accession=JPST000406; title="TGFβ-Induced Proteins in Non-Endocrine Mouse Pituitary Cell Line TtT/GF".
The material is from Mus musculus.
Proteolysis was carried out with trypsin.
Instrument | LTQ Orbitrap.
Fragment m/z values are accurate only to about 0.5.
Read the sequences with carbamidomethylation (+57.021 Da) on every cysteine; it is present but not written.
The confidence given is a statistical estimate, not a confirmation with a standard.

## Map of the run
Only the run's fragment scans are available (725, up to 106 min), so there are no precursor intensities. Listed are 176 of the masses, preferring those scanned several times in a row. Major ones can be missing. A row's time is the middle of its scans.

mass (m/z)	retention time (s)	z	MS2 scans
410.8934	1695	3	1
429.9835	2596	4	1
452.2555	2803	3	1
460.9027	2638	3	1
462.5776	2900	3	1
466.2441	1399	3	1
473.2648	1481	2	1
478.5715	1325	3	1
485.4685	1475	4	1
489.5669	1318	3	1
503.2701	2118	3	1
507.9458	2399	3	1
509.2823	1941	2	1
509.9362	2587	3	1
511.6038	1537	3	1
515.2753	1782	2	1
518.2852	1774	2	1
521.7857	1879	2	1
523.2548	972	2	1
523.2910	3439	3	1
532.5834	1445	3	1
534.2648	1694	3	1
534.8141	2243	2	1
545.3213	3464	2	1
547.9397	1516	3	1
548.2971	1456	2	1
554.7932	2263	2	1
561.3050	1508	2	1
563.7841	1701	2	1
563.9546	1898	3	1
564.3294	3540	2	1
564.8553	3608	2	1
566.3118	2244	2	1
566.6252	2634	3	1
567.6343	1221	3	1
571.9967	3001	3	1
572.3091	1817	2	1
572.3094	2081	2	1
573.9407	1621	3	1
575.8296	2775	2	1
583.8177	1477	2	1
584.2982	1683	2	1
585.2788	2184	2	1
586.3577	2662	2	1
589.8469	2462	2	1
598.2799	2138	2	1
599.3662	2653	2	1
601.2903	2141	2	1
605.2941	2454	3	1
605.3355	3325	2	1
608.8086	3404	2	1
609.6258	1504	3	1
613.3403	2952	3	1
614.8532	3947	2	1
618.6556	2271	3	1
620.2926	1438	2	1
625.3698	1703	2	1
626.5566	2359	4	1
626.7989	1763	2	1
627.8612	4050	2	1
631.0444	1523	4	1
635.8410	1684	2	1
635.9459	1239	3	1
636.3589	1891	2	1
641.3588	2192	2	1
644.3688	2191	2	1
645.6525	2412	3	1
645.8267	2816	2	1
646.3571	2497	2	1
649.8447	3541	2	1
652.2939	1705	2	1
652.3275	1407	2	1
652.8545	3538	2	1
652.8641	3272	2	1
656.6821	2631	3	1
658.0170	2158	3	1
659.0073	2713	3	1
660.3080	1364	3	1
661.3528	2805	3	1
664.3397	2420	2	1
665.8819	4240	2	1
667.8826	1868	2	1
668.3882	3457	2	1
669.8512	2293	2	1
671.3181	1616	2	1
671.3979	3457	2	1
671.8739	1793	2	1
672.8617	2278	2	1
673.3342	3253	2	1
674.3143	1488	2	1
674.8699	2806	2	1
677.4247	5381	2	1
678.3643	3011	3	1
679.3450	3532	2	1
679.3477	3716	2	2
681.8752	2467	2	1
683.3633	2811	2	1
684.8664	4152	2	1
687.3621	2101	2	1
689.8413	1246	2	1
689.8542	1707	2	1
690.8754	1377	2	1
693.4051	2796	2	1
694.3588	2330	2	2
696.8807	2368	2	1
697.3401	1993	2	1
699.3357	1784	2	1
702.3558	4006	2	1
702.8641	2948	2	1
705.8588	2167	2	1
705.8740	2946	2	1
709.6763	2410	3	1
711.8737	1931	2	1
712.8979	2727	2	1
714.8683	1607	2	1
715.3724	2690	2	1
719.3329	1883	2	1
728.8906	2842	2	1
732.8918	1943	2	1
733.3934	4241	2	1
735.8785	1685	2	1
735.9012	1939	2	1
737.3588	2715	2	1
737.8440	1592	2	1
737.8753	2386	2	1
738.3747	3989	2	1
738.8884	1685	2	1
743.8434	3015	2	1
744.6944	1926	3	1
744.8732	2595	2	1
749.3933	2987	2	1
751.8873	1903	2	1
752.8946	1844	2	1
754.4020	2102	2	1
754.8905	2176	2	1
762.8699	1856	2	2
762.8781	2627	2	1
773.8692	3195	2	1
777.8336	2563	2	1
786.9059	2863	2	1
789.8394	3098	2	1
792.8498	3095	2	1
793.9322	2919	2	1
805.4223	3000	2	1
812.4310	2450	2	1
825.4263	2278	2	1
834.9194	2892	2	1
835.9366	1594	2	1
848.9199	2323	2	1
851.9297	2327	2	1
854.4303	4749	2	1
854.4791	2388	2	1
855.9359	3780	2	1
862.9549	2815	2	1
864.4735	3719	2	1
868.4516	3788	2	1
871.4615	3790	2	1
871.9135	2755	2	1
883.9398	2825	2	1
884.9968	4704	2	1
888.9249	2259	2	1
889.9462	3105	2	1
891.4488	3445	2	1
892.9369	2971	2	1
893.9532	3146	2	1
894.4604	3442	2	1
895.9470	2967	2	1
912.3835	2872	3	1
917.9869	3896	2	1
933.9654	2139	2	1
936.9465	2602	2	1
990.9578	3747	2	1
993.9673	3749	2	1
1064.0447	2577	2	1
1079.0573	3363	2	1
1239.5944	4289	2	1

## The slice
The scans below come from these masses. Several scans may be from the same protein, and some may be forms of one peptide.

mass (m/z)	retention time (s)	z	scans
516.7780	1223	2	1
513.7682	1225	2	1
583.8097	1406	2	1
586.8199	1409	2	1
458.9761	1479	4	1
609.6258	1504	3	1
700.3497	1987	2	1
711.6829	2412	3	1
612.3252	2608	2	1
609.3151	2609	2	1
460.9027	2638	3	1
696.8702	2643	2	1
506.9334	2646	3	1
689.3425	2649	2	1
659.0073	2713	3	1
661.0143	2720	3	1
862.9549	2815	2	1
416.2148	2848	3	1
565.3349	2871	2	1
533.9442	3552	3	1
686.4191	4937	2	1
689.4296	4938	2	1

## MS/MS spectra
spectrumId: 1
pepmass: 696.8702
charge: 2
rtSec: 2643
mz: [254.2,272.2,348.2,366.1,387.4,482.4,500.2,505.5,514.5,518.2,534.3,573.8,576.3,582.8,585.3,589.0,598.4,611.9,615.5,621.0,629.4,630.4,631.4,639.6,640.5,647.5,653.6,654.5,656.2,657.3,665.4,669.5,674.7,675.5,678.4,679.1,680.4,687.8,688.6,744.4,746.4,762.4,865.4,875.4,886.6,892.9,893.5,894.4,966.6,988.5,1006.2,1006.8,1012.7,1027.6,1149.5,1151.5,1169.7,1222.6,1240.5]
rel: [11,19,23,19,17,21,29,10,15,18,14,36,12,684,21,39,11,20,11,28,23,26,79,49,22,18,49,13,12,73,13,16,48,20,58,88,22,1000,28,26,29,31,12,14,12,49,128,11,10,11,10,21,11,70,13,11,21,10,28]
Candidate: LDHK(+6)FDLMYAK(+6), 99%
Annotation: b3-H2O = 348.2, b4-H2O = 482.4, y9++ = 582.8, b5-H2O = 629.4, b5-NH3 = 630.4, y5 = 631.4, parent-H2O++ = 687.8, b6-H2O = 744.4, y6 = 746.4, b6 = 762.4, y7 = 893.5, y7 M+1 = 894.4, b8 = 1006.8, y8 = 1027.6, b9 = 1169.7, b10 = 1240.5

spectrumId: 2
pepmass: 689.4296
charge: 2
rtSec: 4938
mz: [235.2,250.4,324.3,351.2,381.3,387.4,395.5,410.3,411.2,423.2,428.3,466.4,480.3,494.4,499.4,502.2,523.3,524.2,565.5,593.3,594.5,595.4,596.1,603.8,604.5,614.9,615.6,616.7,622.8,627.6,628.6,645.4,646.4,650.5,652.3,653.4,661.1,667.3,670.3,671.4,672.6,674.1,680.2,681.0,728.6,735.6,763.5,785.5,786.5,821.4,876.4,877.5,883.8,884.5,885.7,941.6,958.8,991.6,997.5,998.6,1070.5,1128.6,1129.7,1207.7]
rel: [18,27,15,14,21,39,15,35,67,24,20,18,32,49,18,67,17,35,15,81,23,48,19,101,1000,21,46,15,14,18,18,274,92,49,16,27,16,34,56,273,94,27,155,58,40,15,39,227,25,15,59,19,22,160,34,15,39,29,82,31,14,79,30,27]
Candidate: GIPILVGLLDHPK(+6), 99%
Annotation: b4 = 381.3, y3 = 387.4, b5 = 494.4, y4 = 502.2, b6 = 593.3, b6 M+1 = 594.5, y11++ = 604.5, y5 = 615.6, y5 M+1 = 616.7, b7 = 650.5, parent-H2O++ = 680.2, y6 = 728.6, b8 = 763.5, y7 = 785.5, y7 M+1 = 786.5, y8 = 884.5, y8 M+1 = 885.7, b10 = 991.6, y9 = 997.5, y9 M+1 = 998.6, b11 = 1128.6, b11 M+1 = 1129.7

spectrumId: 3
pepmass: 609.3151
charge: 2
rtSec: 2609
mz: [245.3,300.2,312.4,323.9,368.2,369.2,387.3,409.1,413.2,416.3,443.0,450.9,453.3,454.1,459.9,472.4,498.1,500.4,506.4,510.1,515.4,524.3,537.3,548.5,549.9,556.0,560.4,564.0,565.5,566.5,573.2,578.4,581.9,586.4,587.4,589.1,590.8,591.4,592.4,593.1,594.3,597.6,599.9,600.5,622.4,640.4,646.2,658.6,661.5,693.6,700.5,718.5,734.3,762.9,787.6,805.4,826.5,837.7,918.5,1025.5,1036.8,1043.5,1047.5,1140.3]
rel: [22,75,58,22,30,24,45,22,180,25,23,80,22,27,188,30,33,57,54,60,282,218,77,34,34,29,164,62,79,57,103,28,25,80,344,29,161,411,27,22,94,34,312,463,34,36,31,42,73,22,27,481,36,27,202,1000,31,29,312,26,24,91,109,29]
Candidate: GLEISGTFTHR, 99%
Annotation: b3 = 300.2, y3 or b4 = 413.2, y8-H2O++ = 450.9, y8++ = 459.9, b5 = 500.4, y9-H2O++ = 515.4, y9++ = 524.3, y4 = 560.4, parent-H2O++ = 600.5, b7-H2O = 640.4, y5 = 661.5, y6 = 718.5, y7 = 805.4, y8 = 918.5, b10-H2O = 1025.5, b10 = 1043.5, y9 = 1047.5

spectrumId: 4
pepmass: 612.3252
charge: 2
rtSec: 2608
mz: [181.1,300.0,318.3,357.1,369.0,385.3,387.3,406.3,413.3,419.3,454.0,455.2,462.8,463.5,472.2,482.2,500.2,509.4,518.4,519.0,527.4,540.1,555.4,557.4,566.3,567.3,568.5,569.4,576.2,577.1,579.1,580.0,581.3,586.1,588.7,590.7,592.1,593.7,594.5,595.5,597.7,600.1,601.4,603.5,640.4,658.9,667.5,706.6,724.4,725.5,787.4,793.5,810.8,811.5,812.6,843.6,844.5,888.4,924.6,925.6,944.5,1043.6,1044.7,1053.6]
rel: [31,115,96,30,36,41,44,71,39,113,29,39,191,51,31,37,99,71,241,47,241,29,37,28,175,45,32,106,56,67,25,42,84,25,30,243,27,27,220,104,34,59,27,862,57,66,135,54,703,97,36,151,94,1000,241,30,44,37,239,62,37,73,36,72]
Relative to scan 3, this peptide measures about 6.02 Da heavier. Shared peaks include that scan's b10. Shifted by that mass: that scan's y4 to 566.3, y5 to 667.5, y6 to 724.4, y7 to 811.5, y8 to 924.6.
Candidate: GLEISGTFTHR(+6), 99%
Annotation: y1 = 181.1, y2 = 318.3, a4 = 385.3, y7++ = 406.3, b4 = 413.3, y3 = 419.3, y8++ = 462.8, y9-H2O++ = 518.4, y9++ = 527.4, b6 = 557.4, y4 = 566.3, y4 M+1 = 567.3, parent-H2O++ = 603.5, b7-H2O = 640.4, y5 = 667.5, y6 = 724.4, y6 M+1 = 725.5, b8-H2O = 787.4, y7-H2O = 793.5, y7 = 811.5, y7 M+1 = 812.6, b9-H2O = 888.4, y8 = 924.6, y8 M+1 = 925.6, b10 = 1043.6, b10 M+1 = 1044.7, y9 = 1053.6

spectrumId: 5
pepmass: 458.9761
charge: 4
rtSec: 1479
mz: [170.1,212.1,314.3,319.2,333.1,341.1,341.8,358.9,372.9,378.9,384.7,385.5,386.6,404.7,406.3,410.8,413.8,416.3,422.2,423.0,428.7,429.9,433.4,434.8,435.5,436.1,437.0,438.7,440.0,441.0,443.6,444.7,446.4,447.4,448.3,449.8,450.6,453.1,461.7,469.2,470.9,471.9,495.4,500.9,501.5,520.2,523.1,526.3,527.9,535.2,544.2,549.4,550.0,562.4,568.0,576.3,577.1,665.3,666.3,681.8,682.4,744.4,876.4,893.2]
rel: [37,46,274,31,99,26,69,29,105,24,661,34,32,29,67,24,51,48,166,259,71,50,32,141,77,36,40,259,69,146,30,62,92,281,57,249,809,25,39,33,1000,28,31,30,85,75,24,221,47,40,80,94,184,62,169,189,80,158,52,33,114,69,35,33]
Candidate: WATHGEPNPVNSHPQR(+6), 99%
Annotation: y8+++ = 314.3, y6++ = 372.9, y10+++ = 384.7, y3 = 406.3, b8++ = 447.4, y8++ = 470.9, y4-NH3 or y14+++ = 526.3, y9++ = 527.9, y15+++ = 550.0, y10++ = 576.3, b6 = 682.4, y6 = 744.4

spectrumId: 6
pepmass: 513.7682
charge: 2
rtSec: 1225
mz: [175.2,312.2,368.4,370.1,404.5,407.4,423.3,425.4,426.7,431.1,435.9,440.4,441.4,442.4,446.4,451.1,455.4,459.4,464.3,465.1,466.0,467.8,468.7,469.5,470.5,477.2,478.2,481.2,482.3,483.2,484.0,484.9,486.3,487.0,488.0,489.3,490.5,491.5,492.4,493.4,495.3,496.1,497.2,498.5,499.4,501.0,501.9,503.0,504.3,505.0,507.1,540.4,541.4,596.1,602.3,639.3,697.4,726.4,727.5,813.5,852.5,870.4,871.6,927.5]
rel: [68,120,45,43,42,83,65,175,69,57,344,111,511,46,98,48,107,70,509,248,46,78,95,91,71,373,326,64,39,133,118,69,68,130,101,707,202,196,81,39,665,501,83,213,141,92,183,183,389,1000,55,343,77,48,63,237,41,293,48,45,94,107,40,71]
Candidate: VGGSSVDLHR, 99%
Annotation: y1 = 175.2, y2 = 312.2, b5-H2O = 370.1, y7++ or y3-H2O = 407.4, y3 = 425.4, y8++ = 435.9, y9-H2O++ = 455.4, y9++ = 464.3, parent-H2O++ = 505.0, y4 = 540.4, y4 M+1 = 541.4, b7 = 602.3, y5 = 639.3, b8-H2O = 697.4, y6 = 726.4, y6 M+1 = 727.5, y7 = 813.5, b9 = 852.5, y8 = 870.4, y8 M+1 = 871.6, y9 = 927.5

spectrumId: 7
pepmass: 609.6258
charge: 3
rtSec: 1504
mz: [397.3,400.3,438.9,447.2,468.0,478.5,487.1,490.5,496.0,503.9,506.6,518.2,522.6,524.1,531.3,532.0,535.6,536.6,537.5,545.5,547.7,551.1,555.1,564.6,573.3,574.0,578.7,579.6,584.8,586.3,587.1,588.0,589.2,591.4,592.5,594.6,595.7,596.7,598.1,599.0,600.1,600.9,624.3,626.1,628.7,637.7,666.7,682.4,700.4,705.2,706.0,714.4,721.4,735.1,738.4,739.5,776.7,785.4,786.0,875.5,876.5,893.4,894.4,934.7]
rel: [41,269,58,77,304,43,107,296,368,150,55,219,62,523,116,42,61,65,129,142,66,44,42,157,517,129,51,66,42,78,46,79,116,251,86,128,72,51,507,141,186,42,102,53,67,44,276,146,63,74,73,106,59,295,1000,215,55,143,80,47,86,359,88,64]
Relative to scan 5, this peptide measures about 6.02 Da lighter. Shared peaks include that scan's b6 and b8++. Moved by the same mass, divided by the ion's charge: scan 5's y3 to 400.3, y6 to 738.4, y8++ to 468.0, y10++ to 573.3.
Candidate: WATHGEPNPVNSHPQR, 99%
Annotation: y3 = 400.3, b8++ = 447.2, y8++ = 468.0, y13+++ = 490.5, b9++ = 496.0, y14+++ = 524.1, y4 = 537.5, b10++ = 545.5, y10++ = 573.3, y5 = 624.3, y12++ = 666.7, b6 = 682.4, b13++ = 714.4, y6-NH3 = 721.4, y13++ = 735.1, y6 = 738.4, y6 M+1 = 739.5, y14++ = 785.4, b8 = 893.4, b8 M+1 = 894.4

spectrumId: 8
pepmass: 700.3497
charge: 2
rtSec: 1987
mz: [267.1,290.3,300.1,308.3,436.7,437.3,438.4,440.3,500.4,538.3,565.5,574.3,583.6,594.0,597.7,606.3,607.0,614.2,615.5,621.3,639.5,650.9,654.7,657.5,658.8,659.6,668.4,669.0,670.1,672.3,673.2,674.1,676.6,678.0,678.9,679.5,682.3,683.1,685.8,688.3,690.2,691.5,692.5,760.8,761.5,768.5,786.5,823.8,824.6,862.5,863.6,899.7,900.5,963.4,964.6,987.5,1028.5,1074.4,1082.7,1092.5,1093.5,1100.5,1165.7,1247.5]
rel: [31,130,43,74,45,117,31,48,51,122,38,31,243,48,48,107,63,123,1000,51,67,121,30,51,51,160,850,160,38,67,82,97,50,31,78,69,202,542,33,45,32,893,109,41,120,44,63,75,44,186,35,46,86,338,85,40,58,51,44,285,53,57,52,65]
Candidate: GIHETTFNSIM(ox)K(+6), 99%
Annotation: b3-H2O = 290.3, y2 = 300.1, b3 = 308.3, b4 = 437.3, b4 M+1 = 438.4, y4 = 500.4, b5 = 538.3, y5 = 614.2, y10++ = 615.5, b6-H2O = 621.3, b6 = 639.5, parent-H2O++ = 691.5, y6 = 761.5, b7-H2O = 768.5, b7 = 786.5, y7 = 862.5, y7 M+1 = 863.6, b8 = 900.5, y8 = 963.4, y8 M+1 = 964.6, b9 = 987.5, b10-H2O = 1082.7, y9 = 1092.5, y9 M+1 = 1093.5, b10 = 1100.5, b11 = 1247.5

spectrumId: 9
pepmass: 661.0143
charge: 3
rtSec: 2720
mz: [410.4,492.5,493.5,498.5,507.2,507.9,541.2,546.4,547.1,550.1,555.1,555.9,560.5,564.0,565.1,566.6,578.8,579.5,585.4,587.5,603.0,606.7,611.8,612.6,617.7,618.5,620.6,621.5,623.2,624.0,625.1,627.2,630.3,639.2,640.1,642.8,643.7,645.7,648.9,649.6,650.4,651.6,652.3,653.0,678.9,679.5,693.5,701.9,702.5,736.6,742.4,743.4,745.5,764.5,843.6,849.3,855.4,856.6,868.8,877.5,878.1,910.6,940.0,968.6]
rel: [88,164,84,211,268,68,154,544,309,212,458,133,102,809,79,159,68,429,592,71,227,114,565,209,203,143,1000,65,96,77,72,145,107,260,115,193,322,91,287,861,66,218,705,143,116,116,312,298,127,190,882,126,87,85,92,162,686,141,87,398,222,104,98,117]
Candidate: LNGPQDHNHLLYSTIPR(+6), 99%
Annotation: y4 = 492.5, b9++ = 507.2, b10++ = 564.0, y5 = 579.5, y15+++ = 585.4, b11++ = 620.6, y11++ = 678.9, b12++ = 701.9, y12++ or b13-H2O++ = 736.6, y6 = 742.4, y6 M+1 = 743.4, b13++ = 745.5, y14++ = 849.3, y7 = 855.4, y7 M+1 = 856.6, y15++ = 877.5, y8 = 968.6

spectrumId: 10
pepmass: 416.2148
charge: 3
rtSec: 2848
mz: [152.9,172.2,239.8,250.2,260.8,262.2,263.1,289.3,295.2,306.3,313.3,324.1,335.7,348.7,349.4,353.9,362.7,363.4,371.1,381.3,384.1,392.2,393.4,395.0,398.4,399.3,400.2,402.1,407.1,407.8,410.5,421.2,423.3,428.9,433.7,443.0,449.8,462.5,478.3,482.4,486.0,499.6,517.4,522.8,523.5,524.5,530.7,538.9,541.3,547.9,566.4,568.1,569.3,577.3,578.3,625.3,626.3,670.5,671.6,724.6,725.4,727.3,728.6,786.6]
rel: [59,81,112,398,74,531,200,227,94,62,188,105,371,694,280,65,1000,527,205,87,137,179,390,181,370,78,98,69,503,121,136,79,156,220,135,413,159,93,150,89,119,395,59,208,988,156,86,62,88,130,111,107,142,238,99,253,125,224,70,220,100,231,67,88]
Candidate: GEHVPGFCLPK(+6), 99%
Annotation: y2 = 250.2, b5++ = 260.8, y4++ = 262.2, b6++ = 289.3, b3-H2O = 306.3, b3 = 324.1, y5++ = 335.7, b7-H2O++ = 353.9, b7++ = 362.7, y3 = 363.4, parent-H2O+++ = 410.5, b4 = 423.3, b8++ = 443.0, y8++ = 462.5, b9++ = 499.6, y4 = 523.5, y4 M+1 = 524.5, y9++ = 530.7, b10-H2O++ = 538.9, b10++ = 547.9, b6 = 577.3, b6 M+1 = 578.3, y5 = 670.5, y5 M+1 = 671.6, b7 = 724.6, b7 M+1 = 725.4, y6 = 727.3

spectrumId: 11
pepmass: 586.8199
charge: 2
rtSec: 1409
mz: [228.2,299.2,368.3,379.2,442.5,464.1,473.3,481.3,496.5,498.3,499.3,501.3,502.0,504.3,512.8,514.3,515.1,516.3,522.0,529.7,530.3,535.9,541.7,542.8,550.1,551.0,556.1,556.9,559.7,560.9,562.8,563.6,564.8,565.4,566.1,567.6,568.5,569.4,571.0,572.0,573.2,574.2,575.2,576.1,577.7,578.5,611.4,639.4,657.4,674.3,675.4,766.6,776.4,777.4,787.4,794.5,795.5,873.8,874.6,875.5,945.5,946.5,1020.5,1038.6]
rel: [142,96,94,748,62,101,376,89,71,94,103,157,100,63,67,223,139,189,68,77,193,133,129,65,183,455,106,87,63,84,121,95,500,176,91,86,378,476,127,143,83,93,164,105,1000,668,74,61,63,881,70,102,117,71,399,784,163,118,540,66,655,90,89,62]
Candidate: LNASLSAHPEK(+6), 99%
Annotation: b2 = 228.2, b3 = 299.2, b4-H2O = 368.3, y3 = 379.2, y9++ = 473.3, b5-H2O = 481.3, b5 = 499.3, y4 = 516.3, y10++ = 530.3, parent-H2O++ = 577.7, b7-H2O = 639.4, y6 = 674.3, y6 M+1 = 675.4, b8-H2O = 776.4, y7 = 787.4, b8 = 794.5, b8 M+1 = 795.5, y8 = 874.6, y8 M+1 = 875.5, y9 = 945.5, y9 M+1 = 946.5, b10 = 1020.5

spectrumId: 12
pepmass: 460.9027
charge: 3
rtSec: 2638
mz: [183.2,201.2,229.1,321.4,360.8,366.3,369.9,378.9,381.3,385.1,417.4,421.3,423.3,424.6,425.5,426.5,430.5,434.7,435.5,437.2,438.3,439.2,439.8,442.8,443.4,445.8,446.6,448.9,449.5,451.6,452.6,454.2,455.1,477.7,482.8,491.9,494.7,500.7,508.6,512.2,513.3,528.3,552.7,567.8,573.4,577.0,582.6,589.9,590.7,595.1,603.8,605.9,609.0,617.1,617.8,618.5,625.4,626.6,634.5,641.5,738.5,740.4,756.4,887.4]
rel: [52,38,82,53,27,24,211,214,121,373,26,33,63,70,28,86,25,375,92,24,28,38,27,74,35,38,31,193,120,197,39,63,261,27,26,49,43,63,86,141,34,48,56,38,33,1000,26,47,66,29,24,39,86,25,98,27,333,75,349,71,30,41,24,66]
Candidate: LDHKFDLMYAK, 99%
Annotation: b2 = 229.1, b5++ = 321.4, b3 = 366.3, b6-H2O++ = 369.9, b6++ = 378.9, y3 = 381.3, y9+++ = 385.1, b7-H2O++ = 426.5, parent-H2O+++ = 455.1, y8++ = 508.6, y4 = 512.2, y4 M+1 = 513.3, y9++ = 577.0, b10-H2O++ = 609.0, b10++ = 617.8, y5 = 625.4, y5 M+1 = 626.6, y10++ = 634.5, b5 = 641.5, y6 = 740.4, b6 = 756.4, y7 = 887.4

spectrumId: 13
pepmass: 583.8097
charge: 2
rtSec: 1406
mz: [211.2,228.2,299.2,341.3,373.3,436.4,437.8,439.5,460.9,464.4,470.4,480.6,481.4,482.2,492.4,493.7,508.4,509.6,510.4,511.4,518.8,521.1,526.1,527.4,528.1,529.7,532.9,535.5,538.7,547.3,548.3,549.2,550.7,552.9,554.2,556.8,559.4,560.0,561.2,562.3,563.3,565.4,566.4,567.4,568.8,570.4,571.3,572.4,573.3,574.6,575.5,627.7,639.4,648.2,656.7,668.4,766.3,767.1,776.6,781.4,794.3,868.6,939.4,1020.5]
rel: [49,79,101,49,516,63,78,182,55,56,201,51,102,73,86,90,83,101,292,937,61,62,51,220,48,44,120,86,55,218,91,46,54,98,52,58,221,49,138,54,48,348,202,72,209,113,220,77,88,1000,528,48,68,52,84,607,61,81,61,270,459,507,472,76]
Compared with scan 11, the neutral mass is about 6.02 Da lighter. Shared peaks include scan 11's b2, b3, b8 and b10. Moved by the same mass: scan 11's y3 to 373.3, y4 to 510.4, y6 to 668.4, y7 to 781.4, y8 to 868.6.
Candidate: LNASLSAHPEK, 99%
Annotation: b2-NH3 = 211.2, b2 = 228.2, b3 = 299.2, y3 = 373.3, y9++ = 470.4, b5-H2O = 481.4, y4-H2O = 492.4, y4 = 510.4, y10++ = 527.4, parent-H2O++ = 574.6, b7-H2O = 639.4, y6 = 668.4, y7 = 781.4, b8 = 794.3, y8 = 868.6, y9 = 939.4, b10 = 1020.5

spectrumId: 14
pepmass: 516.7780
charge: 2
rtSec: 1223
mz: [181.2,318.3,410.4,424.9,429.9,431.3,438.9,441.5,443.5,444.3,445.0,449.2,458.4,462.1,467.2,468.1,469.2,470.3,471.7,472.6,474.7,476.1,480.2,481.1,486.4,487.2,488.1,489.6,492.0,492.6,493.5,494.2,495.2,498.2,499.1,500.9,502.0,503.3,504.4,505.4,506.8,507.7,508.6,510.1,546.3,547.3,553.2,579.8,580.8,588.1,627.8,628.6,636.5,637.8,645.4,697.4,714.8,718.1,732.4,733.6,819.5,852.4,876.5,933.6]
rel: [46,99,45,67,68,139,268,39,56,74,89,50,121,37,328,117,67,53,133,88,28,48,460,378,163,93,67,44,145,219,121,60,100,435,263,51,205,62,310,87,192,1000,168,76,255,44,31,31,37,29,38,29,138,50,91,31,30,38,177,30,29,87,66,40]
Compared with scan 6, the neutral mass is about 6.02 Da heavier. The peaks in common include that scan's b9. Moved by the same mass: that scan's y1 to 181.2, y2 to 318.3, y3 to 431.3, y4 to 546.3, y5 to 645.4.
Candidate: VGGSSVDLHR(+6), 99%
Annotation: y1 = 181.2, y2 = 318.3, y7++ = 410.4, y3 = 431.3, y8++ = 438.9, y9++ = 467.2, parent-H2O++ = 507.7, y4 = 546.3, y4 M+1 = 547.3, y5 = 645.4, b8-H2O = 697.4, y6 = 732.4, y7 = 819.5, b9 = 852.4, y8 = 876.5, y9 = 933.6

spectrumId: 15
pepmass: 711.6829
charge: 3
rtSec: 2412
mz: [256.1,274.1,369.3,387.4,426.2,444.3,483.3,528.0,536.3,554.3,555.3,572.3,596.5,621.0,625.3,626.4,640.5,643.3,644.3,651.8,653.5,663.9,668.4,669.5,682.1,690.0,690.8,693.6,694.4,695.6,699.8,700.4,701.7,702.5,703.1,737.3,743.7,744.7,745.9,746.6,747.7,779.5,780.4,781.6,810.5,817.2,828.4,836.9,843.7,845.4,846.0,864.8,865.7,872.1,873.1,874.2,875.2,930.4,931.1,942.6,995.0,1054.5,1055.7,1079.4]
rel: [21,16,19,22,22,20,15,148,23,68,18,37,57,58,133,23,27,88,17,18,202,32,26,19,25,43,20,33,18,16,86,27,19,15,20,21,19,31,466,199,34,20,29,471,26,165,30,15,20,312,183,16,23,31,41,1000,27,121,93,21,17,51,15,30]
Candidate: GSELGGAAGQGGHPPGYTSLASR(+6), 99%
Annotation: b3-H2O = 256.1, b4 = 387.4, b5-H2O = 426.2, b5 = 444.3, y10++ = 528.0, b7-H2O = 554.3, b7-H2O M+1 = 555.3, b7 = 572.3, y11++ = 596.5, b8-H2O or y12++ = 625.3, y6 = 640.5, b8 = 643.3, b8 M+1 = 644.3, y13++ = 653.5, b9 = 700.4, y15++ = 745.9, y16++ = 781.6, y17++ = 817.2, b10 = 828.4, y18++ = 845.4, y19++ = 874.2, y20++ = 930.4, b12 = 942.6, y10 = 1054.5, b13 = 1079.4

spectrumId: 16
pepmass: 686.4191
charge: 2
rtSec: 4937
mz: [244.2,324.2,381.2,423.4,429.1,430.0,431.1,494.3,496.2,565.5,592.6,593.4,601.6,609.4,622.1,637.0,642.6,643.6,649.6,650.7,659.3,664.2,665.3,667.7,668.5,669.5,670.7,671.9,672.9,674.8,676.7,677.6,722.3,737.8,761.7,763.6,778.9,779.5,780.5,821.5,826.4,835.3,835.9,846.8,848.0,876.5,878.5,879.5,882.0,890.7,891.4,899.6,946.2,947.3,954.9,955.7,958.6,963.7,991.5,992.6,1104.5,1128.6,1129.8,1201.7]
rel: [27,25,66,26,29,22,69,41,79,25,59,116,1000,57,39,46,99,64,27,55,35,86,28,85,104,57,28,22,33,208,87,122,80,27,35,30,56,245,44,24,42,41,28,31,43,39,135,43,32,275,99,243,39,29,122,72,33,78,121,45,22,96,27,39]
Against scan 2, the neutral mass is about 6.02 Da lighter. The peaks in common include scan 2's b5, b6, b8 and b11. Shifted by that mass: that scan's y4 to 496.2, y5 to 609.4, y6 to 722.3, y7 to 779.5, y8 to 878.5.
Candidate: GIPILVGLLDHPK, 99%
Annotation: y2 = 244.2, b5 = 494.3, y4 = 496.2, b6 = 593.4, y11++ = 601.6, y5 = 609.4, parent-H2O++ = 677.6, y6 = 722.3, b8 = 763.6, y7 = 779.5, y7 M+1 = 780.5, b9 = 876.5, y8 = 878.5, y8 M+1 = 879.5, y9 = 991.5, y9 M+1 = 992.6, b11 = 1128.6, b11 M+1 = 1129.8, y11 = 1201.7

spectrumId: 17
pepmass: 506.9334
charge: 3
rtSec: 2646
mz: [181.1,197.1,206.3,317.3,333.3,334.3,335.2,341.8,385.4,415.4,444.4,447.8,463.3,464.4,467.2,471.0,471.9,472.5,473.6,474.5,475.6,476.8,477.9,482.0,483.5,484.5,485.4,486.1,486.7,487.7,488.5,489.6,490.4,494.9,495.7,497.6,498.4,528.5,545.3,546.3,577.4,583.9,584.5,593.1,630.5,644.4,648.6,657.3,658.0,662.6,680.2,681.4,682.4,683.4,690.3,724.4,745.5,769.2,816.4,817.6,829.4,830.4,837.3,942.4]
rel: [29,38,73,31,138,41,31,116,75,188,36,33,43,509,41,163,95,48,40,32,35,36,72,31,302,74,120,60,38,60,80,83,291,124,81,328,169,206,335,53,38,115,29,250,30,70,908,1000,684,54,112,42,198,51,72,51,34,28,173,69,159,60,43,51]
Candidate: AK(+6)EELIFHCGFR(+6), 99%
Annotation: y1 = 181.1, b2 = 206.3, y5++ = 341.8, y3 = 385.4, y6++ = 415.4, b4 = 464.4, y11+++ = 483.5, y8++ = 528.5, y4 = 545.3, y4 M+1 = 546.3, b5 = 577.4, y9-H2O++ = 583.9, y9++ = 593.1, y10-H2O++ = 648.6, y10++ = 657.3, y5 = 682.4, y5 M+1 = 683.4, y11++ = 724.4, y6 = 829.4, y6 M+1 = 830.4, y7 = 942.4

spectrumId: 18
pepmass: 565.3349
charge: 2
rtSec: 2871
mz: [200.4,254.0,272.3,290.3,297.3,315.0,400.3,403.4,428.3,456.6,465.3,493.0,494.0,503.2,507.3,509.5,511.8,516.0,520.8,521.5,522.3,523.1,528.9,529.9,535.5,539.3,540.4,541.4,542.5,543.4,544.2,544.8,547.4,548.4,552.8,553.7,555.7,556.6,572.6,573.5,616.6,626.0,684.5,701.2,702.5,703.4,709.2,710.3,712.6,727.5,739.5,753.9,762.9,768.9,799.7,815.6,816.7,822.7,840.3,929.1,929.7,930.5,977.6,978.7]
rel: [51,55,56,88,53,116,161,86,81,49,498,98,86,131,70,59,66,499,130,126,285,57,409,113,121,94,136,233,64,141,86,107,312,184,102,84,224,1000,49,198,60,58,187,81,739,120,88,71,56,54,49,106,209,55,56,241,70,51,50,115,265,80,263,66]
Candidate: VTNIEGLLHK(+6), 99%
Annotation: y2-H2O = 272.3, y2 = 290.3, b3-H2O = 297.3, b3 = 315.0, a4 = 400.3, y3 = 403.4, b4 = 428.3, y8++ = 465.3, y9++ = 516.0, b5-H2O = 539.3, b5-NH3 = 540.4, parent-H2O++ = 556.6, y5 = 573.5, y6-H2O = 684.5, y6 = 702.5, y6 M+1 = 703.4, b7 = 727.5, y7 = 815.6, y7 M+1 = 816.7, b8-H2O = 822.7, b8 = 840.3, y8 = 929.7, y8 M+1 = 930.5, b9 = 977.6, b9 M+1 = 978.7

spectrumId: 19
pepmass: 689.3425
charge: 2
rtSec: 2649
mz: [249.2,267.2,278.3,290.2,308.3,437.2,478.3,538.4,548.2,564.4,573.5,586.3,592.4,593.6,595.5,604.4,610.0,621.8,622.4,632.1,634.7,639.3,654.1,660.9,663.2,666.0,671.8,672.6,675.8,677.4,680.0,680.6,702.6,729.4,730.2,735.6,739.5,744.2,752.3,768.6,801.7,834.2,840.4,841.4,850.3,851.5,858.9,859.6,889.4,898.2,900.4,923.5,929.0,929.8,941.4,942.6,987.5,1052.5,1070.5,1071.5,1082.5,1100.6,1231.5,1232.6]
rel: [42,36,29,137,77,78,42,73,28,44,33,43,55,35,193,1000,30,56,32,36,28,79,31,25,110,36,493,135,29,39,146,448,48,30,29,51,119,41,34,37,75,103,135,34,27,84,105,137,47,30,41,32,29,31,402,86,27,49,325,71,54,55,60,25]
Relative to scan 8, this peptide measures about 22.01 Da lighter. Recurring here: that scan's b3, b4, b5, b6, b8, b9 and b10. Moved by the same mass: that scan's y2 to 278.3, y4 to 478.3, y5 to 592.4, y6 to 739.5, y7 to 840.4.
Candidate: GIHETTFNSIMK, 99%
Annotation: y2 = 278.3, b3-H2O = 290.2, b3 = 308.3, b4 = 437.2, y4 = 478.3, b5 = 538.4, y5 = 592.4, y10-H2O++ = 595.5, y10++ = 604.4, b6 = 639.3, y11++ = 660.9, parent-H2O++ = 680.6, y6 = 739.5, y7 = 840.4, y7 M+1 = 841.4, b8 = 900.4, y8-H2O = 923.5, y8 = 941.4, y8 M+1 = 942.6, b9 = 987.5, y9-H2O = 1052.5, y9 = 1070.5, y9 M+1 = 1071.5, b10-H2O = 1082.5, b10 = 1100.6, b11 = 1231.5, b11 M+1 = 1232.6

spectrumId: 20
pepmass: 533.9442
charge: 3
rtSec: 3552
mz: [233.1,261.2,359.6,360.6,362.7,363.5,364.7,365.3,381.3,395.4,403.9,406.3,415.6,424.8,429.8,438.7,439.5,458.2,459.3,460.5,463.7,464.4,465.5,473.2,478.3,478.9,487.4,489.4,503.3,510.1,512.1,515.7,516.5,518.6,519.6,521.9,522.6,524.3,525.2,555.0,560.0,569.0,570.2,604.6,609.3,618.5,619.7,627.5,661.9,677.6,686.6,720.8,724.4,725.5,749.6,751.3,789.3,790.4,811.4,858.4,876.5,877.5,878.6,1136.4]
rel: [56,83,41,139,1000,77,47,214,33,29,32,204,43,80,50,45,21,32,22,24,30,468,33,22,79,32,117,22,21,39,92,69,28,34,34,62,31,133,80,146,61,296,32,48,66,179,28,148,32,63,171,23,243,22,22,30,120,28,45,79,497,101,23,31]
Candidate: VEYHFLSPYVSPR(+6), 99%
Annotation: y2-NH3 = 261.2, y6++ = 362.7, y3 = 365.3, b6++ = 395.4, y7++ = 406.3, y4 = 464.4, y4 M+1 = 465.5, b8++ = 487.4, b9++ = 569.0, b10++ = 618.5, y5 = 627.5, b11++ = 661.9, y11++ = 686.6, y6 = 724.4, y6 M+1 = 725.5, b6 = 789.3, b6 M+1 = 790.4, y7 = 811.4, b7 = 876.5, b7 M+1 = 877.5, b9 = 1136.4

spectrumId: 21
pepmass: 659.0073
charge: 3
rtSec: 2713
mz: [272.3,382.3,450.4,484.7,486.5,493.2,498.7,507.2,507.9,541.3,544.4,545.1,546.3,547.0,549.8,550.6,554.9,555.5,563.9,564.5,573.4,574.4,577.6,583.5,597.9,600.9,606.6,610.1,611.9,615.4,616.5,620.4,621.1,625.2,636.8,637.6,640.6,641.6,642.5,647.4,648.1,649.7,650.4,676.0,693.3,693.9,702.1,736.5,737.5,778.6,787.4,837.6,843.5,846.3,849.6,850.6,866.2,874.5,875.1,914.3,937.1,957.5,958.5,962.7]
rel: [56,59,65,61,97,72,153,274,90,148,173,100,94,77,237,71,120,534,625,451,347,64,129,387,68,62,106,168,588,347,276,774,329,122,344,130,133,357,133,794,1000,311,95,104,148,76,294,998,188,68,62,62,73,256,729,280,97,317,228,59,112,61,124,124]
Against scan 9, the neutral mass is about 6.02 Da lighter. The peaks in common include that scan's b9++, b10++, b11++ and b12++. Moved by the same mass: scan 9's y4 to 486.5, y5 to 573.4, y6 to 736.5, y7 to 849.6, y8 to 962.7.
Candidate: LNGPQDHNHLLYSTIPR, 99%
Annotation: y2 = 272.3, b4 = 382.3, y4 = 486.5, b5-NH3 = 493.2, b9++ = 507.2, b10-H2O++ = 554.9, b10++ = 563.9, y5 = 573.4, y5 M+1 = 574.4, y15+++ = 583.5, b11++ = 620.4, y11++ = 676.0, b12++ = 702.1, y6 = 736.5, y6 M+1 = 737.5, b15-H2O++ = 843.5, y14++ = 846.3, y7 = 849.6, y7 M+1 = 850.6, y15++ = 874.5, y8 = 962.7

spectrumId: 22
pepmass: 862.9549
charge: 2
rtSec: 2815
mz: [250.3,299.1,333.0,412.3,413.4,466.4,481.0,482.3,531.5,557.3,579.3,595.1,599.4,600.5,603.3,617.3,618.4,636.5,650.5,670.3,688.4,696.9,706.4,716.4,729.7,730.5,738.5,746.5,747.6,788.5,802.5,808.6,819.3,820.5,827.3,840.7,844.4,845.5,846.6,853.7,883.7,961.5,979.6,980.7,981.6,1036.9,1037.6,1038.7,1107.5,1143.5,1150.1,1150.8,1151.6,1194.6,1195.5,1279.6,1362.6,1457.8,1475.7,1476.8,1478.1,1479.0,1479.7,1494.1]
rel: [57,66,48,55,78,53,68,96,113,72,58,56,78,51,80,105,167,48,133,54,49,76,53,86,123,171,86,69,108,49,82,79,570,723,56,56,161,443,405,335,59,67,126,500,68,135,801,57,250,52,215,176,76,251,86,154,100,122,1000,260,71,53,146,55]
Candidate: ACTLELGPHQSPALPK(+6), 99%
Annotation: y2 = 250.3, b3 = 333.0, y5 = 531.5, b5-H2O = 557.3, y6 = 618.4, b6-H2O = 670.3, b6 = 688.4, y13++ = 696.9, b14++ or y14-H2O++ = 738.5, y7 = 746.5, y14++ = 747.6, parent-H2O++ = 853.7, y8 = 883.7, b9-H2O = 961.5, b9 = 979.6, y9 = 980.7, y9 M+1 = 981.6, y10 = 1037.6, y10 M+1 = 1038.7, b10 = 1107.5, y11 = 1150.8, y11 M+1 = 1151.6, b11 = 1194.6, b11 M+1 = 1195.5, y12 = 1279.6, b13 = 1362.6, b14-H2O = 1457.8, b14 = 1475.7, b14 M+1 = 1476.8

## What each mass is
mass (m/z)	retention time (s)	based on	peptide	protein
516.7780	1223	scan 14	VGGSSVDLHR(+6)	Ctnnd1
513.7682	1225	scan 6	VGGSSVDLHR	Ctnnd1
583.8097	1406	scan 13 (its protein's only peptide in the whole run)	LNASLSAHPEK	Klhdc4 (rests on one peptide)
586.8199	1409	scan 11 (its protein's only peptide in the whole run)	LNASLSAHPEK(+6)	Klhdc4 (rests on one peptide)
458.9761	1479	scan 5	WATHGEPNPVNSHPQR(+6)	Gfpt1
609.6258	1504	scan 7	WATHGEPNPVNSHPQR	Gfpt1
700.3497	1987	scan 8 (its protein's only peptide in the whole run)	GIHETTFNSIM(ox)K(+6)	Actg1 (or a close relative) (rests on one peptide)
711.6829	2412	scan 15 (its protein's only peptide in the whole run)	GSELGGAAGQGGHPPGYTSLASR(+6)	Emilin1 (rests on one peptide)
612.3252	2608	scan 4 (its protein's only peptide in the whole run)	GLEISGTFTHR(+6)	Ap2b1 (rests on one peptide)
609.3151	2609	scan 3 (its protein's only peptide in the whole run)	GLEISGTFTHR	Ap2b1 (rests on one peptide)
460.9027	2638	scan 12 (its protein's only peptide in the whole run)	LDHKFDLMYAK	Tuba1a (or a close relative) (rests on one peptide)
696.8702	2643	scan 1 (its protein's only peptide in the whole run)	LDHK(+6)FDLMYAK(+6)	Tuba1a (or a close relative) (rests on one peptide)
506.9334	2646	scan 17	AK(+6)EELIFHCGFR(+6)	Tsr1
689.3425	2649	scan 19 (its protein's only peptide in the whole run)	GIHETTFNSIMK	Actg1 (or a close relative) (rests on one peptide)
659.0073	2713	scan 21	LNGPQDHNHLLYSTIPR	Ctnnd1
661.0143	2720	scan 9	LNGPQDHNHLLYSTIPR(+6)	Ctnnd1
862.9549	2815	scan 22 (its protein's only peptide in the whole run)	ACTLELGPHQSPALPK(+6)	Farp1 (rests on one peptide)
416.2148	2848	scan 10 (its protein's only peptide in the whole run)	GEHVPGFCLPK(+6)	Gcn1 (rests on one peptide)
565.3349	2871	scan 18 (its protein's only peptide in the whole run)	VTNIEGLLHK(+6)	Atp7a (rests on one peptide)
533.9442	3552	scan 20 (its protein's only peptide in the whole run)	VEYHFLSPYVSPR(+6)	Tfrc (rests on one peptide)
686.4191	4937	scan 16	GIPILVGLLDHPK	Ctnnd1
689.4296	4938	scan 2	GIPILVGLLDHPK(+6)	Ctnnd1

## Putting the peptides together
- Scans 2, 6, 9, 14, 16 and 21: 3 peptides of Catenin delta-1 (Ctnnd1, P30999). These scans cover residues 85-101, 265-274 and 409-421 of its 938 residues.